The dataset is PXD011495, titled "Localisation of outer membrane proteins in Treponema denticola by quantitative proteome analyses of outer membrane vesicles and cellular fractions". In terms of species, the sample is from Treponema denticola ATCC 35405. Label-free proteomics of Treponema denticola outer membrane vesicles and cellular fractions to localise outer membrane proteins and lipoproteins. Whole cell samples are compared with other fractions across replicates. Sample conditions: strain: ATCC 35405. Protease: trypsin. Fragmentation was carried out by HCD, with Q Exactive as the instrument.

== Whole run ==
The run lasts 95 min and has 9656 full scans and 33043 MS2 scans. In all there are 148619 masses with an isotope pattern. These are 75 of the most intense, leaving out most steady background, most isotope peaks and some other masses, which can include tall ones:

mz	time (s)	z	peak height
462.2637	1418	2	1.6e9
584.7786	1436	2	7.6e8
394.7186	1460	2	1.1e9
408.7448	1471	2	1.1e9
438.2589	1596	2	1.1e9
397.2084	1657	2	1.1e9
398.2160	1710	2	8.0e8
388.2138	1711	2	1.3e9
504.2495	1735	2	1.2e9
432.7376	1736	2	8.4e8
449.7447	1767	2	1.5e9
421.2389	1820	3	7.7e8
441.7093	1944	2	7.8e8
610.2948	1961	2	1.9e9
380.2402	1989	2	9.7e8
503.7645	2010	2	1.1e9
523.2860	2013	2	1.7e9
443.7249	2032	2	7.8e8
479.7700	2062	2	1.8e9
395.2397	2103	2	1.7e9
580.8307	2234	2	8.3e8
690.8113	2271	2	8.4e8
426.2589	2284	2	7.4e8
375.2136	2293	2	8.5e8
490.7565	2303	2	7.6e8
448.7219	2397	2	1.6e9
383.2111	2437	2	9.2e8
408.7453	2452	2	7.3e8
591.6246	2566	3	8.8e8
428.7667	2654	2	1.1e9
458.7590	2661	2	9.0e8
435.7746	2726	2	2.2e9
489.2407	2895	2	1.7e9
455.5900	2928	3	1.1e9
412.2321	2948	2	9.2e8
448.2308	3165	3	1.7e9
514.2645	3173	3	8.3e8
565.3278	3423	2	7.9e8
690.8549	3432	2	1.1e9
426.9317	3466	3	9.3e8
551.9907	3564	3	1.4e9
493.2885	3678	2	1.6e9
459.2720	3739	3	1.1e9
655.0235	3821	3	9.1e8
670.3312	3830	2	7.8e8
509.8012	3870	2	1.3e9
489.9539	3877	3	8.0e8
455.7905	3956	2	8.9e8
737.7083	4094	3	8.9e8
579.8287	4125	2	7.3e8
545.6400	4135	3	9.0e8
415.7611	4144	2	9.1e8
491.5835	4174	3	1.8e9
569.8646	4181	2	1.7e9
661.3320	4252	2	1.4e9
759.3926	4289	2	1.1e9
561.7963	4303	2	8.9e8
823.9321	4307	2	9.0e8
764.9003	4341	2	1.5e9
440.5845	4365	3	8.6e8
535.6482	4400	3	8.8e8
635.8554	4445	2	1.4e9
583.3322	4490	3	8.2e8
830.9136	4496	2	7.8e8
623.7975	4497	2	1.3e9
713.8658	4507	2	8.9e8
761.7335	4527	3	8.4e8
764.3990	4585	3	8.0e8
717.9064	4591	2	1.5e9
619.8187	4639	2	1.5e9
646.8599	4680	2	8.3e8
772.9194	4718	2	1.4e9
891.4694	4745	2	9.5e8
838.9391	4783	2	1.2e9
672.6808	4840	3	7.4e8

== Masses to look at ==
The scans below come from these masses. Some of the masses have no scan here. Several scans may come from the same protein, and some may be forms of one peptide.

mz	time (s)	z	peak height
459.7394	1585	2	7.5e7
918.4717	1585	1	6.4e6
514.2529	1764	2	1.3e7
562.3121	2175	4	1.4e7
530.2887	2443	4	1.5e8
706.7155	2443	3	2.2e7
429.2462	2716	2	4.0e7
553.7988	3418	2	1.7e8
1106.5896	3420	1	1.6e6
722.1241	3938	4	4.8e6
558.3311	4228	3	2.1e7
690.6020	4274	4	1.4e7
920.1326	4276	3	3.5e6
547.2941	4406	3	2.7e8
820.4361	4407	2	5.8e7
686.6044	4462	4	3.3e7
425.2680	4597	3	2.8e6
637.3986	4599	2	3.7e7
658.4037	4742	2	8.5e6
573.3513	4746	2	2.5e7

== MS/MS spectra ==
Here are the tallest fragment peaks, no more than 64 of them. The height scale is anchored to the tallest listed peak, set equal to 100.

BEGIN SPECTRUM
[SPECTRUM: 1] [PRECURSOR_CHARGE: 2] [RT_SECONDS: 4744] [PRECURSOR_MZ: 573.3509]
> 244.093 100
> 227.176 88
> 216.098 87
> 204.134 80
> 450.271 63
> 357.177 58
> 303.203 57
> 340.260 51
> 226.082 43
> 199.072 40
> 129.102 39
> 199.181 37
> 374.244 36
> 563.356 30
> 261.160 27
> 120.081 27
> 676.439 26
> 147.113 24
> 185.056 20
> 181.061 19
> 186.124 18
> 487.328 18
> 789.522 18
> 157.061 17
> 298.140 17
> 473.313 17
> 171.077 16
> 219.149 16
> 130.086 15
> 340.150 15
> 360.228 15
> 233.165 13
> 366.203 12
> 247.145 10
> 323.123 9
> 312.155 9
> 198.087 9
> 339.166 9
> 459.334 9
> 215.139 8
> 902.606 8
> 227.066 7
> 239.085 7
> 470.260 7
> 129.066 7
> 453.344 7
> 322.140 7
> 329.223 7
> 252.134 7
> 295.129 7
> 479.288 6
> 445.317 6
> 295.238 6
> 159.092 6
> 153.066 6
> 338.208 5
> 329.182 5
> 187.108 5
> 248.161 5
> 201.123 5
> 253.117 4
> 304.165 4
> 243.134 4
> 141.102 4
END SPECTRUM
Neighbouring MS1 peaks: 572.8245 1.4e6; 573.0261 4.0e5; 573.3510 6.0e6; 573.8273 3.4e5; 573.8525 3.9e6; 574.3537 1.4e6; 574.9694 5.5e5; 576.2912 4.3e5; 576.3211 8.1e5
Best candidate: NELLLIFVGK
Match confidence: confident, 99%
Labelled peaks: y1 = 147.113, y2 = 204.134, y3 = 303.203, y4 = 450.271, y5 = 563.356, y6 = 676.439, y7 = 789.522, y8 = 902.606, b2 = 244.093, b3 = 357.177, b4 = 470.260, y1-H2O = 129.102, y1-NH3 = 130.086, y2-H2O = 186.124, y2-NH3 = 187.108, b2-H2O = 226.082, b2-NH3 = 227.066, b3-H2O = 339.166, b3-NH3 = 340.150, a2 = 216.098, a3 = 329.182, internal-LL-CO = 199.181, internal-EL-CO = 215.139, internal-FV-CO = 219.149, internal-LL = 227.176, internal-IF-CO = 233.165, internal-EL = 243.134, internal-FV = 247.145, internal-IF = 261.160, internal-FVG = 304.165, internal-LLL = 340.260, internal-IFV = 360.228, internal-LIF = 374.244, internal-LLLI = 453.344, internal-LIFV = 473.313, internal-LLIF = 487.328, immonium F = 120.081

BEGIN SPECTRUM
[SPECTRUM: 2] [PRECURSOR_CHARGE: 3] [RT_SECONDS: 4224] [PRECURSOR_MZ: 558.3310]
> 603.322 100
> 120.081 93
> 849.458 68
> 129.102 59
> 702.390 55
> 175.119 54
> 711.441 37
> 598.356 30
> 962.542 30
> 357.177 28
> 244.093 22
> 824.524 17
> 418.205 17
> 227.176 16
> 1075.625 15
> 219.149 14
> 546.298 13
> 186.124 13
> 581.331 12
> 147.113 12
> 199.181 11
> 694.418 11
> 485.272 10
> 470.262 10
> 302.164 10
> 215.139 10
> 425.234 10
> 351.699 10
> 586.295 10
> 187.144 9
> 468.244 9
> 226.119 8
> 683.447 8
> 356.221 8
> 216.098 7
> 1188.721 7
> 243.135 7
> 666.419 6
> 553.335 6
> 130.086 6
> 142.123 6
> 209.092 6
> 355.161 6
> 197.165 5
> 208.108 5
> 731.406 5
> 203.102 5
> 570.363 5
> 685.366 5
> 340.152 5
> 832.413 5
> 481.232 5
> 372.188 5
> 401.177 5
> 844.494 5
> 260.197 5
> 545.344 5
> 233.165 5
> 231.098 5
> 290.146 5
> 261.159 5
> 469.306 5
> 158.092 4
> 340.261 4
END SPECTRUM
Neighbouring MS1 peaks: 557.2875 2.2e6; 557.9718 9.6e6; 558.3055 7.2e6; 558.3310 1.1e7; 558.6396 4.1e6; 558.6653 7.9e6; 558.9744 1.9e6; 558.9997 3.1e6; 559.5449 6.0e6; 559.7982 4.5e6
Best candidate: KNELLLIFVGKQDR
Match confidence: confident, 99%
Labelled peaks: y1 = 175.119, y2 = 290.146, y3 = 418.205, y4 = 546.298, y5 = 603.322, y5^2 = 302.164, y6 = 702.390, y6^2 = 351.699, y7 = 849.458, y7^2 = 425.234, y8 = 962.542, y9 = 1075.625, y10 = 1188.721, b3 = 372.188, b4 = 485.272, b5 = 598.356, b6 = 711.441, b6^2 = 356.221, b7 = 824.524, y1-NH3 = 158.092, y3-NH3 = 401.177, y5-NH3 = 586.295, y6-NH3 = 685.366, b2-NH3 = 226.119, b3-NH3 = 355.161, b4-NH3 = 468.244, b5-NH3 = 581.331, b6-NH3 = 694.418, a5 = 570.363, a6 = 683.447, internal-GK = 186.124, internal-LL-CO = 199.181, internal-EL-CO = 215.139, internal-NE-CO = 216.098, internal-LL = 227.176, internal-IF-CO = 233.165, internal-EL = 243.135, internal-NE = 244.093, internal-IF = 261.159, internal-LLL = 340.261, internal-NEL = 357.177, internal-NELL = 470.262, immonium F = 120.081

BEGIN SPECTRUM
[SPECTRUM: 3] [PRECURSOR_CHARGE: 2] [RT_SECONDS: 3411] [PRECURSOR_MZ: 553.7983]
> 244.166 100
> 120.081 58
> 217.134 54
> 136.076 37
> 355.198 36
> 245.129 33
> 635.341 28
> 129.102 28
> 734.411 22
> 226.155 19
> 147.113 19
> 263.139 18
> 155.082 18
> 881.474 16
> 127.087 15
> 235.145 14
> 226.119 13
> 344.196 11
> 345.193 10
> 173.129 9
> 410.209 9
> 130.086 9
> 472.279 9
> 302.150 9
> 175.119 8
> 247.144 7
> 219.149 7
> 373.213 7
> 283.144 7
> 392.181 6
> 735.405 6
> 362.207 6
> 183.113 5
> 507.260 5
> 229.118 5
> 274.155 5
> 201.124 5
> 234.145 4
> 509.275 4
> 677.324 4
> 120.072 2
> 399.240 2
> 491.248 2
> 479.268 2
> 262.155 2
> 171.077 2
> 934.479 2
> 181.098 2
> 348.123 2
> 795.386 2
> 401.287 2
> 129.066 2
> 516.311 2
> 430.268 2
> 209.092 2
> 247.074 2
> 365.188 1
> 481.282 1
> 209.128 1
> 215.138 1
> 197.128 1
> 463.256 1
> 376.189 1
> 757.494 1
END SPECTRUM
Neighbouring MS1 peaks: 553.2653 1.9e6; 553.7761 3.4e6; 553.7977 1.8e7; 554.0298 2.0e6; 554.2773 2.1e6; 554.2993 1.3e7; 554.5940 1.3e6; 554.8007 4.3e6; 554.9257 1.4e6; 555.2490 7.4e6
Best candidate: AGPFVYVEPK
Match confidence: confident, 99%
Labelled peaks: y1 = 147.113, y2 = 244.166, y3 = 373.213, y4 = 472.279, y5 = 635.341, y6 = 734.411, y7 = 881.474, b2 = 129.066, b3 = 226.119, y1-H2O = 129.102, y1-NH3 = 130.086, y2-H2O = 226.155, y3-H2O = 355.198, y9-H2O^2 = 509.275, internal-GP-CO = 127.087, internal-GP = 155.082, internal-VE-CO = 201.124, internal-PF-CO = 217.134, internal-FV-CO = 219.149, internal-VE = 229.118, internal-VY-CO = 235.145, internal-PF = 245.129, internal-FV = 247.144, internal-VY = 263.139, internal-GPF = 302.150, internal-PFV = 344.196, internal-VYV = 362.207, internal-YVE = 392.181, internal-FVY = 410.209, internal-VYVE = 491.248, internal-PFVY = 507.260, immonium F = 120.081, immonium Y = 136.076

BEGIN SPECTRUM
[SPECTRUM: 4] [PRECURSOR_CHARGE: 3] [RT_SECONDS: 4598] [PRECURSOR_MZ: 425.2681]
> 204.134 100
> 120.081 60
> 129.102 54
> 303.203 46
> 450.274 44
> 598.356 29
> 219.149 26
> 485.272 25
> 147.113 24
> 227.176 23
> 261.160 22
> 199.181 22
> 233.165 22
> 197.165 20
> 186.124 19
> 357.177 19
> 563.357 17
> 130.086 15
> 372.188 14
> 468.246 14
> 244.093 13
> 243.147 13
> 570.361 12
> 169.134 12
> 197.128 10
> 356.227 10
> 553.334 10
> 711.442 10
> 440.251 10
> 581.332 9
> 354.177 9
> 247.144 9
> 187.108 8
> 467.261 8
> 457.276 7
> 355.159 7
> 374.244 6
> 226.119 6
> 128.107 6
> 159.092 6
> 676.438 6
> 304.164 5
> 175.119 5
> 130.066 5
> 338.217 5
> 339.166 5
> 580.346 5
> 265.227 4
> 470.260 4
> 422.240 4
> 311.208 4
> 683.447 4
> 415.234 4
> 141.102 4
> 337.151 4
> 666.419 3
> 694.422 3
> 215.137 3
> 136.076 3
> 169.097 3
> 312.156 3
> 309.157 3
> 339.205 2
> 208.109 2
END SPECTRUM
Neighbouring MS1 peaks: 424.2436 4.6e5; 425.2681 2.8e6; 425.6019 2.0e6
Relative to scan 1, the neutral mass is about 128.10 Da heavier. Recurring here: scan 1's y1, y2, y3, y4, y5 and y6. Shifted by that mass: that scan's b2 to 372.188 (b3 here), b3 to 485.272 (b4 here), b4 to 598.356 (b5 here).
Best candidate: KNELLLIFVGK
Match confidence: confident, 99%
Labelled peaks: y1 = 147.113, y2 = 204.134, y3 = 303.203, y4 = 450.274, y5 = 563.357, y6 = 676.438, b2 = 243.147, b3 = 372.188, b4 = 485.272, b5 = 598.356, b6 = 711.442, b6^2 = 356.227, y1-H2O = 129.102, y1-NH3 = 130.086, y2-H2O = 186.124, y2-NH3 = 187.108, b2-NH3 = 226.119, b3-H2O = 354.177, b3-NH3 = 355.159, b4-H2O = 467.261, b4-NH3 = 468.246, b5-H2O = 580.346, b5-NH3 = 581.332, a4 = 457.276, a5 = 570.361, a6 = 683.447, internal-LL-CO = 199.181, internal-FV-CO = 219.149, internal-LL = 227.176, internal-IF-CO = 233.165, internal-NE = 244.093, internal-FV = 247.144, internal-IF = 261.160, internal-FVG = 304.164, internal-NEL-H2O = 339.166, internal-NEL = 357.177, internal-LIF = 374.244, internal-NELL = 470.260, immonium F = 120.081

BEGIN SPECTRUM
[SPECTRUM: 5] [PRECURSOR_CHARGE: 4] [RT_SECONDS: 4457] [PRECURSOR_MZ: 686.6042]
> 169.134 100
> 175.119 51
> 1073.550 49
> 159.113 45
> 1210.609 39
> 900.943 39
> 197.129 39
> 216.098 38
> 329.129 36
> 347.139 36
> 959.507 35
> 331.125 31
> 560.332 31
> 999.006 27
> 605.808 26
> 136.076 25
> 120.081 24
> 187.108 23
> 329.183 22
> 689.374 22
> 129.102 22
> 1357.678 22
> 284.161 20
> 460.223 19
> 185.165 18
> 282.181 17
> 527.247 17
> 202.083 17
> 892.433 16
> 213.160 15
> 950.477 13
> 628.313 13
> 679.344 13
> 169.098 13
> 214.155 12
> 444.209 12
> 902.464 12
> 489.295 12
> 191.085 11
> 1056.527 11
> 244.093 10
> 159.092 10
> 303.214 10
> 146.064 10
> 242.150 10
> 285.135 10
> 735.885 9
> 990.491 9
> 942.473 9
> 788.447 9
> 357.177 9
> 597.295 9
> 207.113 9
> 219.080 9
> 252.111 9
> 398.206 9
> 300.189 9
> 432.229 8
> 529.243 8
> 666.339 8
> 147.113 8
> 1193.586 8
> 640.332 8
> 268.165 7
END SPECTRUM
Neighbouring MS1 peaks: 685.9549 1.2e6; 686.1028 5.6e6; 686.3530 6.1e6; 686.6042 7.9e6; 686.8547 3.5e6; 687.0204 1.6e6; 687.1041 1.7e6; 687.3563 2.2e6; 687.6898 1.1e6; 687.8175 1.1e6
Best candidate: MSQLVSVPVSNELFHNGNVEAWKR at M+2
Match confidence: confident, 99%
Labelled peaks: y1 = 175.119, y2 = 303.214, y3 = 489.295, y4 = 560.332, y5 = 689.374, y6 = 788.447, y8 = 959.507, y9 = 1073.550, y10 = 1210.609, y10^2 = 605.808, y11 = 1357.678, y11^2 = 679.344, y12^2 = 735.885, y15^2 = 900.943, y16^2 = 950.477, y17^2 = 999.006, y17^3 = 666.339, b2 = 219.080, b3 = 347.139, b4 = 460.223, y8-NH3 = 942.473, y9-NH3 = 1056.527, y10-NH3 = 1193.586, y10-NH3^2 = 597.295, y15-NH3^2 = 892.433, y17-NH3^2 = 990.491, b3-H2O = 329.129, b6-H2O = 628.313, a2 = 191.085, a4 = 432.229, internal-VS-CO = 159.113, internal-VS-H2O = 169.098, internal-VP-CO = 169.134, internal-LV-CO = 185.165, internal-VS = 187.108, internal-VP = 197.129, internal-SN = 202.083, internal-LV = 213.160, internal-QL-CO = 214.155, internal-SQ = 216.098, internal-QL = 242.150, internal-NE = 244.093, internal-HN = 252.111, internal-SVP = 284.161, internal-FH = 285.135, internal-SQL = 329.183, internal-SNE = 331.125, internal-NEL = 357.177, internal-PVSN = 398.206, internal-SNEL = 444.209, internal-PVSNE = 527.247, internal-PVSNEL = 640.332, immonium F = 120.081, immonium W = 159.092

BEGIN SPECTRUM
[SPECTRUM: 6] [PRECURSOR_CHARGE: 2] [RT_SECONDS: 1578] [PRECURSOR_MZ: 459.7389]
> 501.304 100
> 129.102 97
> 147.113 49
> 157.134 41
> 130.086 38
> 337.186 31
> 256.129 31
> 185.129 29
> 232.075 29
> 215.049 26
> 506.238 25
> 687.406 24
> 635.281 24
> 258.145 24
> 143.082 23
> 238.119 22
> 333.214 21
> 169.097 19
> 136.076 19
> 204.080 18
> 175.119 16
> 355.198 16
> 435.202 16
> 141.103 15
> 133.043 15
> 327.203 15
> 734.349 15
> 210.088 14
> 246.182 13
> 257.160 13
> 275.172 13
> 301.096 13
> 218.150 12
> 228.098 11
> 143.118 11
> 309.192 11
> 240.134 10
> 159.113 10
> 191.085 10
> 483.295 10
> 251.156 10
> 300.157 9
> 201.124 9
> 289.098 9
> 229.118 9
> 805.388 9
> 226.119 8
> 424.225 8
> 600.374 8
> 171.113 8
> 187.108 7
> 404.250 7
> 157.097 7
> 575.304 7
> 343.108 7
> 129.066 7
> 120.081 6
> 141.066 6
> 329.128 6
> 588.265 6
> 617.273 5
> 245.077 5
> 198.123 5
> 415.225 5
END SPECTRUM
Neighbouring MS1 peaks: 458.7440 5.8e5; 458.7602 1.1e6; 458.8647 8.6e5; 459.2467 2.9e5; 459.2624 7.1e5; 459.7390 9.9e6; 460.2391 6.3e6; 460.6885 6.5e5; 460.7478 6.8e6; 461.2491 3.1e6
Best candidate: AC(+57.02)SVPASVK
Match confidence: confident, 99%
Labelled peaks: y1 = 147.113, y2 = 246.182, y3 = 333.214, y4 = 404.250, y5 = 501.304, y5^2 = 251.156, y6 = 600.374, y7 = 687.406, y8^2 = 424.225, b2 = 232.075, y1-H2O = 129.102, y1-NH3 = 130.086, y5-H2O = 483.295, b3-H2O = 301.096, a2 = 204.080, internal-PAS-H2O = 238.119, internal-ASV-H2O = 240.134, internal-PAS = 256.129, internal-ASV = 258.145, internal-SVPA = 355.198, immonium C(cam) = 133.043

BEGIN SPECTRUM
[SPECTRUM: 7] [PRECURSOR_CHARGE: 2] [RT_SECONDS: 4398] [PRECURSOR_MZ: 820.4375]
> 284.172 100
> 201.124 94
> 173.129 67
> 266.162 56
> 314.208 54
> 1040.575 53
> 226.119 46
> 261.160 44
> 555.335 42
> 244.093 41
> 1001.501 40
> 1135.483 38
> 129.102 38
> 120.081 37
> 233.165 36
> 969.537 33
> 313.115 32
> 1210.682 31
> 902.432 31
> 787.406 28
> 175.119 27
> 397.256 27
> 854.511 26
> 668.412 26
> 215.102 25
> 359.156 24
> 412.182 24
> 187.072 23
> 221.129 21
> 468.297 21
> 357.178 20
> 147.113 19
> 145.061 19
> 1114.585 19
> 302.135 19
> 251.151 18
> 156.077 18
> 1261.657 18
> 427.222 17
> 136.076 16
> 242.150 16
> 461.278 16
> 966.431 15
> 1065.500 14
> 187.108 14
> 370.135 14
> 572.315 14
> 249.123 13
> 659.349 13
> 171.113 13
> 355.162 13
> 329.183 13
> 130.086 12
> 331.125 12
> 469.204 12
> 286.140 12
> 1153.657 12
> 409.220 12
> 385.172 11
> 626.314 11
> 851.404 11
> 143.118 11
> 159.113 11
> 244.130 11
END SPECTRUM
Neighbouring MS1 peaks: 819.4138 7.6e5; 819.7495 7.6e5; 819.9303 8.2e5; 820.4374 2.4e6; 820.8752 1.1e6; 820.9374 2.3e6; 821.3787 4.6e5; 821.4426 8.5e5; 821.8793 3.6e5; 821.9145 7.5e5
Best candidate: GSVDAGLADSVISAIHK
Match confidence: confident, 99%
Labelled peaks: y1 = 147.113, y2 = 284.172, y3 = 397.256, y4 = 468.297, y6 = 668.412, y8 = 854.511, y9 = 969.537, y10 = 1040.575, y11 = 1153.657, y12 = 1210.682, b2 = 145.061, b3 = 244.130, b4 = 359.156, y1-H2O = 129.102, y1-NH3 = 130.086, y2-H2O = 266.162, b3-H2O = 226.119, b5-H2O = 412.182, b6-H2O = 469.204, internal-AGL = 242.150, internal-DAG = 244.093, internal-VDA = 286.140, internal-SVD = 302.135, internal-DAGL = 357.178, internal-SAIH = 409.220

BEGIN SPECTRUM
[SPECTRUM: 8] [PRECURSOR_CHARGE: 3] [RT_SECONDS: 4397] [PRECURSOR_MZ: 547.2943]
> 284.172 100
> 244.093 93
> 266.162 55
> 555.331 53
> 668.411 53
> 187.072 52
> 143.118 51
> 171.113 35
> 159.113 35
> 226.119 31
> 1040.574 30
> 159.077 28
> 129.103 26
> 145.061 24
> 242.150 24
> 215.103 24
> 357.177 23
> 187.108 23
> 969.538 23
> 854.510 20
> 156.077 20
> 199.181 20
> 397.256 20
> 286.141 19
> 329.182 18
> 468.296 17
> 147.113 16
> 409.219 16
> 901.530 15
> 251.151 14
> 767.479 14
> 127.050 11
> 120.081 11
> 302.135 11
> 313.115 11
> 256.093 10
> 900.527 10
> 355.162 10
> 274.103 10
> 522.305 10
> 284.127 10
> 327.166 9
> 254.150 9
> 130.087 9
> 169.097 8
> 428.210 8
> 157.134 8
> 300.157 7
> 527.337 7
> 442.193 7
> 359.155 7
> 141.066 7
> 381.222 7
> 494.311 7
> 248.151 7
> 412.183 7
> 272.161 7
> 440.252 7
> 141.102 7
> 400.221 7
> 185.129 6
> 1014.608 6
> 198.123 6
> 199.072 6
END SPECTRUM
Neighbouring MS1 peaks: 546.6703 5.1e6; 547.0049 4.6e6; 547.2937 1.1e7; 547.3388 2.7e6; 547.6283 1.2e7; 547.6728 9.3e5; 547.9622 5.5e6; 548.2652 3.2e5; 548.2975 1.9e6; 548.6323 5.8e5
The same neutral mass as scan 7, in a different charge state and at about the same time. The peaks in common include scan 7's y1, y2, y3, y4, y6, y8, y9 and y10.
Best candidate: GSVDAGLADSVISAIHK
Match confidence: confident, 99%
Labelled peaks: y1 = 147.113, y2 = 284.172, y3 = 397.256, y4 = 468.296, y5 = 555.331, y6 = 668.411, y7 = 767.479, y8 = 854.510, y9 = 969.538, y10 = 1040.574, b2 = 145.061, b4 = 359.155, y1-H2O = 129.103, y1-NH3 = 130.087, y2-H2O = 266.162, b2-H2O = 127.050, b3-H2O = 226.119, b5-H2O = 412.183, internal-AGL = 242.150, internal-DAG = 244.093, internal-ISA-H2O = 254.150, internal-ADS-H2O = 256.093, internal-ISA = 272.161, internal-ADS = 274.103, internal-SVD-H2O = 284.127, internal-VDA = 286.141, internal-LAD = 300.157, internal-SVD = 302.135, internal-DAGL = 357.177, internal-SAIH = 409.219

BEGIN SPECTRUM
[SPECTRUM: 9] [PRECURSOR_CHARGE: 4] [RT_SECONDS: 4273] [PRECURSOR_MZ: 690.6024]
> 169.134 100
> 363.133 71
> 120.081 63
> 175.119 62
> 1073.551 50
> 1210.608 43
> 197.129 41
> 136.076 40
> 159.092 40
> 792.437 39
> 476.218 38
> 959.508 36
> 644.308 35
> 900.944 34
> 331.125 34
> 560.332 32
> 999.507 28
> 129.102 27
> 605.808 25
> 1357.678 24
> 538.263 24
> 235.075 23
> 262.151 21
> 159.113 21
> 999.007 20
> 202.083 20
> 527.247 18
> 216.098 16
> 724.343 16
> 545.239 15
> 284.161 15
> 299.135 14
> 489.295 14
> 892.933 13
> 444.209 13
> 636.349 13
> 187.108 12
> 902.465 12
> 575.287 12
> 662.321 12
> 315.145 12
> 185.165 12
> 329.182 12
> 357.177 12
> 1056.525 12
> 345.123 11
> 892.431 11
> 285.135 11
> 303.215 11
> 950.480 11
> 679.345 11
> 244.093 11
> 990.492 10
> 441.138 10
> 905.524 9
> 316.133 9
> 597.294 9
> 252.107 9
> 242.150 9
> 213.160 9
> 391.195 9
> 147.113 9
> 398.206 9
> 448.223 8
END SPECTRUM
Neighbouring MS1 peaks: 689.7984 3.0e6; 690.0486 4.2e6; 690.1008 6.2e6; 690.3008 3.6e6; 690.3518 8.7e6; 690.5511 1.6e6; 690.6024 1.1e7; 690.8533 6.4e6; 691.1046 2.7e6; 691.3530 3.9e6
Best candidate: M(+15.99)SQLVSVPVSNELFHNGNVEAWKR at M+2
Match confidence: confident, 99%
Labelled peaks: y1 = 175.119, y2 = 303.215, y3 = 489.295, y4 = 560.332, y8 = 959.508, y9 = 1073.551, y10 = 1210.608, y10^2 = 605.808, y11 = 1357.678, y11^2 = 679.345, y15^2 = 900.944, y16^2 = 950.480, y17^2 = 999.007, b2 = 235.075, b3 = 363.133, b4 = 476.218, b5 = 575.287, b6 = 662.321, y9-NH3 = 1056.525, y10-NH3^2 = 597.294, y15-NH3^2 = 892.431, y17-NH3^2 = 990.492, b3-CH4SO = 299.135, b3-H2O = 345.123, b6-H2O = 644.308, a4 = 448.223, internal-VS-CO = 159.113, internal-VP-CO = 169.134, internal-LV-CO = 185.165, internal-VS = 187.108, internal-VP = 197.129, internal-SN = 202.083, internal-LV = 213.160, internal-SQ = 216.098, internal-QL = 242.150, internal-NE = 244.093, internal-HN = 252.107, internal-SVP = 284.161, internal-FH = 285.135, internal-SQL = 329.182, internal-SNE = 331.125, internal-NEL = 357.177, internal-PVSN = 398.206, internal-SNEL = 444.209, internal-PVSNE = 527.247, immonium F = 120.081, immonium W = 159.092, y15-NH3^2 13C = 892.933, y17^2 13C = 999.507

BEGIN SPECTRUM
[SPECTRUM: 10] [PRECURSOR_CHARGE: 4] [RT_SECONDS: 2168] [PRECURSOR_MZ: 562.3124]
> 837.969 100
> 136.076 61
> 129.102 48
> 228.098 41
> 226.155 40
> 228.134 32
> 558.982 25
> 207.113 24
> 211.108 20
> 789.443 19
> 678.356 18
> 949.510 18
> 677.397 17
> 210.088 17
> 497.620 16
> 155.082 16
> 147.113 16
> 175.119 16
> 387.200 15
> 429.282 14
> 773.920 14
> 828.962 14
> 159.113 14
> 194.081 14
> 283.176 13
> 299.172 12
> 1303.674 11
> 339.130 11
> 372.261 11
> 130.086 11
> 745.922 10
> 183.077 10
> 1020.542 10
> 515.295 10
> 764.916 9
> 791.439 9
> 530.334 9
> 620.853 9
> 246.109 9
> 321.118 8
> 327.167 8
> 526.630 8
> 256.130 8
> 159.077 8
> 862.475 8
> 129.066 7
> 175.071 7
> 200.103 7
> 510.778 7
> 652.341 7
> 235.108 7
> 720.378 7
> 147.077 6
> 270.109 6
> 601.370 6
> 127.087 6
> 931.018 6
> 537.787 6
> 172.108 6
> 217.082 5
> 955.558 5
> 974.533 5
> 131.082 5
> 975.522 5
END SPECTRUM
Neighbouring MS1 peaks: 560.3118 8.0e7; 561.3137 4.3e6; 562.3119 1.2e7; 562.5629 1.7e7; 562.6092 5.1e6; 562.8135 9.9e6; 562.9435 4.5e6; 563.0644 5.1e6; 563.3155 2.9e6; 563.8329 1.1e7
Best candidate: VQASSVPSHLERPSAVATGPKK
Match confidence: confident, 99%
Labelled peaks: y1 = 147.113, y3 = 372.261, y4 = 429.282, y5 = 530.334, y6 = 601.370, y10 = 955.558, y12^2 = 620.853, y13^2 = 677.397, y14^2 = 745.922, y14^3 = 497.620, y15^2 = 789.443, y15^3 = 526.630, y16^2 = 837.969, y16^3 = 558.982, y18^2 = 931.018, y19^2 = 974.533, b2 = 228.134, b3 = 299.172, y1-H2O = 129.102, y1-NH3 = 130.086, y16-H2O^2 = 828.962, b2-NH3 = 211.108, internal-ASS-H2O = 228.098, internal-ASS = 246.109, internal-PSA = 256.130, internal-GPK = 283.176, internal-ATGP = 327.167, internal-PSHLER = 720.378

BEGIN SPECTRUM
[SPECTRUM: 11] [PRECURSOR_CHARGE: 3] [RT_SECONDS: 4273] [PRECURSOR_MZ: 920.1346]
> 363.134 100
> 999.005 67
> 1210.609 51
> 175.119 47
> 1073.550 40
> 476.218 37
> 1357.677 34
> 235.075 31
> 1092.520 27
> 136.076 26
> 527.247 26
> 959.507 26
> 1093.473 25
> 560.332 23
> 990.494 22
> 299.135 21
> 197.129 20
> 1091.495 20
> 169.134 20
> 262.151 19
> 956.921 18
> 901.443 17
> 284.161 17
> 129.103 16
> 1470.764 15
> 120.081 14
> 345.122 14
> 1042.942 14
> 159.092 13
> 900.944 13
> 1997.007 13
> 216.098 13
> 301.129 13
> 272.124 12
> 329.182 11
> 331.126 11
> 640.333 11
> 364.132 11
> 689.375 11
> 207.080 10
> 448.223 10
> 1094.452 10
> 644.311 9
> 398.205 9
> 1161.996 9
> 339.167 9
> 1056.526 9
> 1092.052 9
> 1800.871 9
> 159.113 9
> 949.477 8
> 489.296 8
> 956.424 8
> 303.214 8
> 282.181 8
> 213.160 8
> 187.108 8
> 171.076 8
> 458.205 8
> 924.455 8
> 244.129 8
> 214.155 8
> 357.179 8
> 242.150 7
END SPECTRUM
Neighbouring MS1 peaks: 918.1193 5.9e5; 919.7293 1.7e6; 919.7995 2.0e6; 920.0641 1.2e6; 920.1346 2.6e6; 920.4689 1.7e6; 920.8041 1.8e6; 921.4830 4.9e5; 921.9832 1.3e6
Best candidate: M(+15.99)SQLVSVPVSNELFHNGNVEAWKR at M+1
Match confidence: confident, 99%
Labelled peaks: y1 = 175.119, y2 = 303.214, y3 = 489.296, y4 = 560.332, y5 = 689.375, y8 = 959.507, y9 = 1073.550, y10 = 1210.609, y11 = 1357.677, y12 = 1470.764, y15 = 1800.871, y15^2 = 900.944, y17 = 1997.007, y17^2 = 999.005, y19^2 = 1092.052, b2 = 235.075, b3 = 363.134, b4 = 476.218, y9-NH3 = 1056.526, y17-NH3^2 = 990.494, b2-CH4SO = 171.076, b3-CH4SO = 299.135, b3-H2O = 345.122, b4-H2O = 458.205, b6-H2O = 644.311, a2 = 207.080, a4 = 448.223, internal-VS-CO = 159.113, internal-VP-CO = 169.134, internal-VS = 187.108, internal-VP = 197.129, internal-LV = 213.160, internal-QL-CO = 214.155, internal-SQ = 216.098, internal-QL = 242.150, internal-SVP = 284.161, internal-SQL = 329.182, internal-SNE = 331.126, internal-NEL-H2O = 339.167, internal-NEL = 357.179, internal-PVSN = 398.205, internal-PVSNE = 527.247, internal-PVSNEL = 640.333, immonium F = 120.081, immonium W = 159.092, y15^2 13C = 901.443

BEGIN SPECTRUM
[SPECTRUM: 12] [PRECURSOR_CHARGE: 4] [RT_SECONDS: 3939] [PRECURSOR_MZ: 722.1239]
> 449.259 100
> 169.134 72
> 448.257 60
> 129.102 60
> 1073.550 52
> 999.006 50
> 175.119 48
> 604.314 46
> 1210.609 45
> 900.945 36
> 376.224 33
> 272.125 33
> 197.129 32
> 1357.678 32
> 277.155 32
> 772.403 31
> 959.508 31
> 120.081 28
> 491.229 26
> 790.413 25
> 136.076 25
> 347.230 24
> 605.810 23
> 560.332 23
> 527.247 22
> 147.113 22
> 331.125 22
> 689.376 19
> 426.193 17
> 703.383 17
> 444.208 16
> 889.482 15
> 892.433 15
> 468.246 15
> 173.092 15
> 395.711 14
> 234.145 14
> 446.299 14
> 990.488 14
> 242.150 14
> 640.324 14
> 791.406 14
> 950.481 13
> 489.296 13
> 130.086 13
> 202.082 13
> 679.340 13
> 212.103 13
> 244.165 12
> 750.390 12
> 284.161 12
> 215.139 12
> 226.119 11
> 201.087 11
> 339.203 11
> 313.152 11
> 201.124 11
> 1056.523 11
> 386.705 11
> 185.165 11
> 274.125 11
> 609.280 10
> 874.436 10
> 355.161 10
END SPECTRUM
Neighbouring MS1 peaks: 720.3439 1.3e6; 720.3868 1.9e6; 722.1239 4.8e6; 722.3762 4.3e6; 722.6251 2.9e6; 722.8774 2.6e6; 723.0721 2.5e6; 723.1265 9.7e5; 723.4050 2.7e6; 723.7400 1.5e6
Best candidate: KM(+15.99)SQLVSVPVSNELFHNGNVEAWKR
Match confidence: confident, 99%
Labelled peaks: y1 = 175.119, y3 = 489.296, y4 = 560.332, y5 = 689.376, y8 = 959.508, y9 = 1073.550, y10 = 1210.609, y10^2 = 605.810, y11 = 1357.678, y11^2 = 679.340, y15^2 = 900.945, y16^2 = 950.481, y17^2 = 999.006, b4 = 491.229, b5 = 604.314, b6 = 703.383, b7 = 790.413, b7^2 = 395.711, b8 = 889.482, y9-NH3 = 1056.523, y13-H2O^2 = 791.406, y15-NH3^2 = 892.433, y17-NH3^2 = 990.488, b7-H2O = 772.403, b7-H2O^2 = 386.705, internal-VP-CO = 169.134, internal-EA-CO = 173.092, internal-VP = 197.129, internal-EA = 201.087, internal-SN = 202.082, internal-QL = 242.150, internal-SVP = 284.161, internal-SNE = 331.125, internal-SNEL = 444.208, internal-PVSNE = 527.247, immonium F = 120.081

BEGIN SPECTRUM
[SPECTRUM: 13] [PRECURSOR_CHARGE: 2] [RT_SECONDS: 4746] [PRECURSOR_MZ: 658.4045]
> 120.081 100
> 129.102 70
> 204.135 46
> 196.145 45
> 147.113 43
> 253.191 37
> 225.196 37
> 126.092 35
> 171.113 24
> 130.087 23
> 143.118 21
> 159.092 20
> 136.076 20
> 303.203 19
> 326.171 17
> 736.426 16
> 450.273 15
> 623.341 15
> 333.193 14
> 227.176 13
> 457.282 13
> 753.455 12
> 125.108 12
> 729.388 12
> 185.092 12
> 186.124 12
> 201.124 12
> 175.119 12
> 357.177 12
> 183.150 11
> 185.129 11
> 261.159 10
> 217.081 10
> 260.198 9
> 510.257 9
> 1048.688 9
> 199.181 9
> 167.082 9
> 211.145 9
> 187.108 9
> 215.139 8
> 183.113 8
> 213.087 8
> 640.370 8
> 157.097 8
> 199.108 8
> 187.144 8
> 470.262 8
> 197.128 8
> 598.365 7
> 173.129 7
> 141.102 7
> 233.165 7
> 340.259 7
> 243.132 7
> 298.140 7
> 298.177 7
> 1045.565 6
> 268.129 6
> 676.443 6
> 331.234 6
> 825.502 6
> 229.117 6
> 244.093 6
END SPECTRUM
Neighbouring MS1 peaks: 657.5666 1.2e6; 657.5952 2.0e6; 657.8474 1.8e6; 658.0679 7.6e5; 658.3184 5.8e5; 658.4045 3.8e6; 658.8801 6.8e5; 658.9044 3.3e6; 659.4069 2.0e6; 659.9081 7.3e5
Against scan 4, this peptide measures about 42.01 Da heavier. Recurring here: that scan's y1, y2, y3, y4 and y6. Shifted by that mass: scan 4's b5 to 640.370, b6 to 753.455.
Best candidate: (+42.01)-KNELLLIFVGK
Match confidence: fairly confident, 85%
Labelled peaks: y1 = 147.113, y2 = 204.135, y3 = 303.203, y4 = 450.273, y6 = 676.443, b1 = 171.113, b5 = 640.370, b6 = 753.455, y1-H2O = 129.102, y1-NH3 = 130.087, y2-H2O = 186.124, y2-NH3 = 187.108, b2-NH3 = 268.129, b4-NH3 = 510.257, b5-NH3 = 623.341, b6-NH3 = 736.426, a1 = 143.118, internal-LLL = 340.259, internal-NEL = 357.177, internal-NELL = 470.262, immonium F = 120.081

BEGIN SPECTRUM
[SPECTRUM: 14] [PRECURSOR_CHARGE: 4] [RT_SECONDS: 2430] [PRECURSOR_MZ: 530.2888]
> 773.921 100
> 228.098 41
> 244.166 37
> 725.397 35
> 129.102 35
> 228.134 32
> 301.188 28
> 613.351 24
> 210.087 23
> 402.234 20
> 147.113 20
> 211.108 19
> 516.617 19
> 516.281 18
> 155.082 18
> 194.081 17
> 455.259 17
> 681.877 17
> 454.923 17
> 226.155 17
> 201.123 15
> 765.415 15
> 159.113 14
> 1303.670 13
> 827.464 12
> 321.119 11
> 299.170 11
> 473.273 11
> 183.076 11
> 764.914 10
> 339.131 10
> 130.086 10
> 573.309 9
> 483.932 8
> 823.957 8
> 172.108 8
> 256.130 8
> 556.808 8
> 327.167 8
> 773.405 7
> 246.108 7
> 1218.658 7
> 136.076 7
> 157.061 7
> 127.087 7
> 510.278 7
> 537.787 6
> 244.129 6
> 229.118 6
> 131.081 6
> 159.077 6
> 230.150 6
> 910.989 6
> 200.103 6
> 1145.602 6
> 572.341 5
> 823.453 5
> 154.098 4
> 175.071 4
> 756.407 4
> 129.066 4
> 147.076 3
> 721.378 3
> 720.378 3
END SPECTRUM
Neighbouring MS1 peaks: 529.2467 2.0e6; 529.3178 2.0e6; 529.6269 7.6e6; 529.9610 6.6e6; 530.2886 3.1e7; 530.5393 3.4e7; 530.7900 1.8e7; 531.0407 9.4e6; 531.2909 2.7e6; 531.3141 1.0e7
Against scan 10, this peptide measures about 128.09 Da lighter. Recurring here: that scan's b2, b3 and y1. Shifted by that mass: that scan's y3 to 244.166 (y2 here), y4 to 301.188 (y3 here), y5 to 402.234 (y4 here), y6 to 473.273 (y5 here), y10 to 827.464 (y9 here).
Best candidate: VQASSVPSHLERPSAVATGPK
Match confidence: confident, 99%
Labelled peaks: y1 = 147.113, y2 = 244.166, y3 = 301.188, y4 = 402.234, y5 = 473.273, y6 = 572.341, y9 = 827.464, y11^2 = 556.808, y12^2 = 613.351, y13^2 = 681.877, y13^3 = 454.923, y14^2 = 725.397, y14^3 = 483.932, y15^2 = 773.921, y15^3 = 516.281, y16^2 = 823.453, b2 = 228.134, b3 = 299.170, y1-H2O = 129.102, y1-NH3 = 130.086, y2-H2O = 226.155, y5-H2O = 455.259, y15-H2O^2 = 764.914, y15-NH3^2 = 765.415, b2-NH3 = 211.108, internal-GP-CO = 127.087, internal-AS-CO = 131.081, internal-SS-CO = 147.076, internal-GP = 155.082, internal-SS-H2O = 157.061, internal-AS = 159.077, internal-QA-CO = 172.108, internal-SS = 175.071, internal-QA = 200.103, internal-ASS-H2O = 228.098, internal-ASS = 246.108, internal-PSA = 256.130, internal-ATGP = 327.167, internal-PSHLER = 720.378, y15^3 13C = 516.617, y16^2 13C = 823.957

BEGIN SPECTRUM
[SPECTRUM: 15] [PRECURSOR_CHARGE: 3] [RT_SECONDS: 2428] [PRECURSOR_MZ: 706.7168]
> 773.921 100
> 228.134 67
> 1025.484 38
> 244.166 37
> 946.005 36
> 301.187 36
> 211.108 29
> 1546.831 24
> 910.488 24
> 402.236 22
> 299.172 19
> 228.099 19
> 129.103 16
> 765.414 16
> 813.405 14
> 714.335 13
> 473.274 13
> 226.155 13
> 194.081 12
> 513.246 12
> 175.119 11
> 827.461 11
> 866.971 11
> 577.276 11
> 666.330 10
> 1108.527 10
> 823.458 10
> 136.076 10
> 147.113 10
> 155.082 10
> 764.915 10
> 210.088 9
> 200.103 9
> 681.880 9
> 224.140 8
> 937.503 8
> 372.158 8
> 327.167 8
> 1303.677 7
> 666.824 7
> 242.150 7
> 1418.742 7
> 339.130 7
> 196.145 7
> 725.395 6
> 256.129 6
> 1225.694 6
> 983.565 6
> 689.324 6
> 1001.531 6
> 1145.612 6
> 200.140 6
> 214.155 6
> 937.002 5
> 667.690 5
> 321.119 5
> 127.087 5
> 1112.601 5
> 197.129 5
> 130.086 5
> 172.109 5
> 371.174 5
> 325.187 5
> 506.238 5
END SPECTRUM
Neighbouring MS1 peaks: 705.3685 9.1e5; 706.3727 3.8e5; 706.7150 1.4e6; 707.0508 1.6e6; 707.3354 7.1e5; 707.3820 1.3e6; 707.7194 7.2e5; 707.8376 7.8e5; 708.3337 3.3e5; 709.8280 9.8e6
Same neutral mass as scan 14, in a different charge state and at about the same time. The peaks in common include scan 14's y3, y4, y5, y9, y13^2, y14^2, y15^2 and y16^2.
Best candidate: VQASSVPSHLERPSAVATGPK
Match confidence: confident, 99%
Labelled peaks: y1 = 147.113, y2 = 244.166, y3 = 301.187, y4 = 402.236, y5 = 473.274, y9 = 827.461, y10 = 983.565, y11 = 1112.601, y12 = 1225.694, y13^2 = 681.880, y14^2 = 725.395, y15 = 1546.831, y15^2 = 773.921, y16^2 = 823.458, y17^2 = 866.971, y18^2 = 910.488, y19^2 = 946.005, b2 = 228.134, b3 = 299.172, y1-H2O = 129.103, y1-NH3 = 130.086, y2-H2O = 226.155, y15-H2O^2 = 764.915, y15-NH3^2 = 765.414, y19-H2O^2 = 937.002, y20-NH3^2 = 1001.531, b2-NH3 = 211.108, a2 = 200.140, internal-GP-CO = 127.087, internal-GP = 155.082, internal-QA-CO = 172.109, internal-VP = 197.129, internal-QA = 200.103, internal-PSA = 256.129, internal-ATGP = 327.167, y19-H2O^2 13C = 937.503
Probable second peptide in the scan: QLM(+15.99)PDVHAMAER, 2+, precursor 707.34. Ions: y1 = 175.119, b2 = 242.150, y4 = 506.238, y5 = 577.276, y6 = 714.335, y7 = 813.405, y9 = 1025.484

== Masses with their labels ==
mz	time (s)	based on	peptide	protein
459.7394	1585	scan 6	AC(+57.02)SVPASVK	Uncharacterized protein (Q73PF6)
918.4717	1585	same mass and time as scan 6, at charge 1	AC(+57.02)SVPASVK	Uncharacterized protein (Q73PF6)
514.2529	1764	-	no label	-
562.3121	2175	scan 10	VQASSVPSHLERPSAVATGPKK	Uncharacterized protein (Q73PF6)
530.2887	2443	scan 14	VQASSVPSHLERPSAVATGPK	Uncharacterized protein (Q73PF6)
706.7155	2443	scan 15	VQASSVPSHLERPSAVATGPK	Uncharacterized protein (Q73PF6)
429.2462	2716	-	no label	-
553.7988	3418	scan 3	AGPFVYVEPK	Uncharacterized protein (Q73PF6)
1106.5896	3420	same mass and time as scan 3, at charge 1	AGPFVYVEPK	Uncharacterized protein (Q73PF6)
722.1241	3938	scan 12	KM(+15.99)SQLVSVPVSNELFHNGNVEAWKR	Uncharacterized protein (Q73PF6)
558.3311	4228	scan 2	KNELLLIFVGKQDR	Uncharacterized protein (Q73PF6)
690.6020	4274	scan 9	M(+15.99)SQLVSVPVSNELFHNGNVEAWKR at M+2	Uncharacterized protein (Q73PF6)
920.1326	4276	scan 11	M(+15.99)SQLVSVPVSNELFHNGNVEAWKR at M+1	Uncharacterized protein (Q73PF6)
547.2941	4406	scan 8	GSVDAGLADSVISAIHK	Uncharacterized protein (Q73PF6)
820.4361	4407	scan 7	GSVDAGLADSVISAIHK	Uncharacterized protein (Q73PF6)
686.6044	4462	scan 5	MSQLVSVPVSNELFHNGNVEAWKR at M+2	Uncharacterized protein (Q73PF6)
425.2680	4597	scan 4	KNELLLIFVGK	Uncharacterized protein (Q73PF6)
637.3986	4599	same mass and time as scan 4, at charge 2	KNELLLIFVGK	Uncharacterized protein (Q73PF6)
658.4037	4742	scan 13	(+42.01)-KNELLLIFVGK	Uncharacterized protein (Q73PF6)
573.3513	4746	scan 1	NELLLIFVGK	Uncharacterized protein (Q73PF6)

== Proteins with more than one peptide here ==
- Scans 1, 2, 3, 4, 5, 6, 7, 8, 9, 10, 11, 12, 13, 14 and 15: 10 peptides of Uncharacterized protein (TDE_0843, Q73PF6). These scans cover residues 131-161, 167-185 and 213-258 of its 341 residues.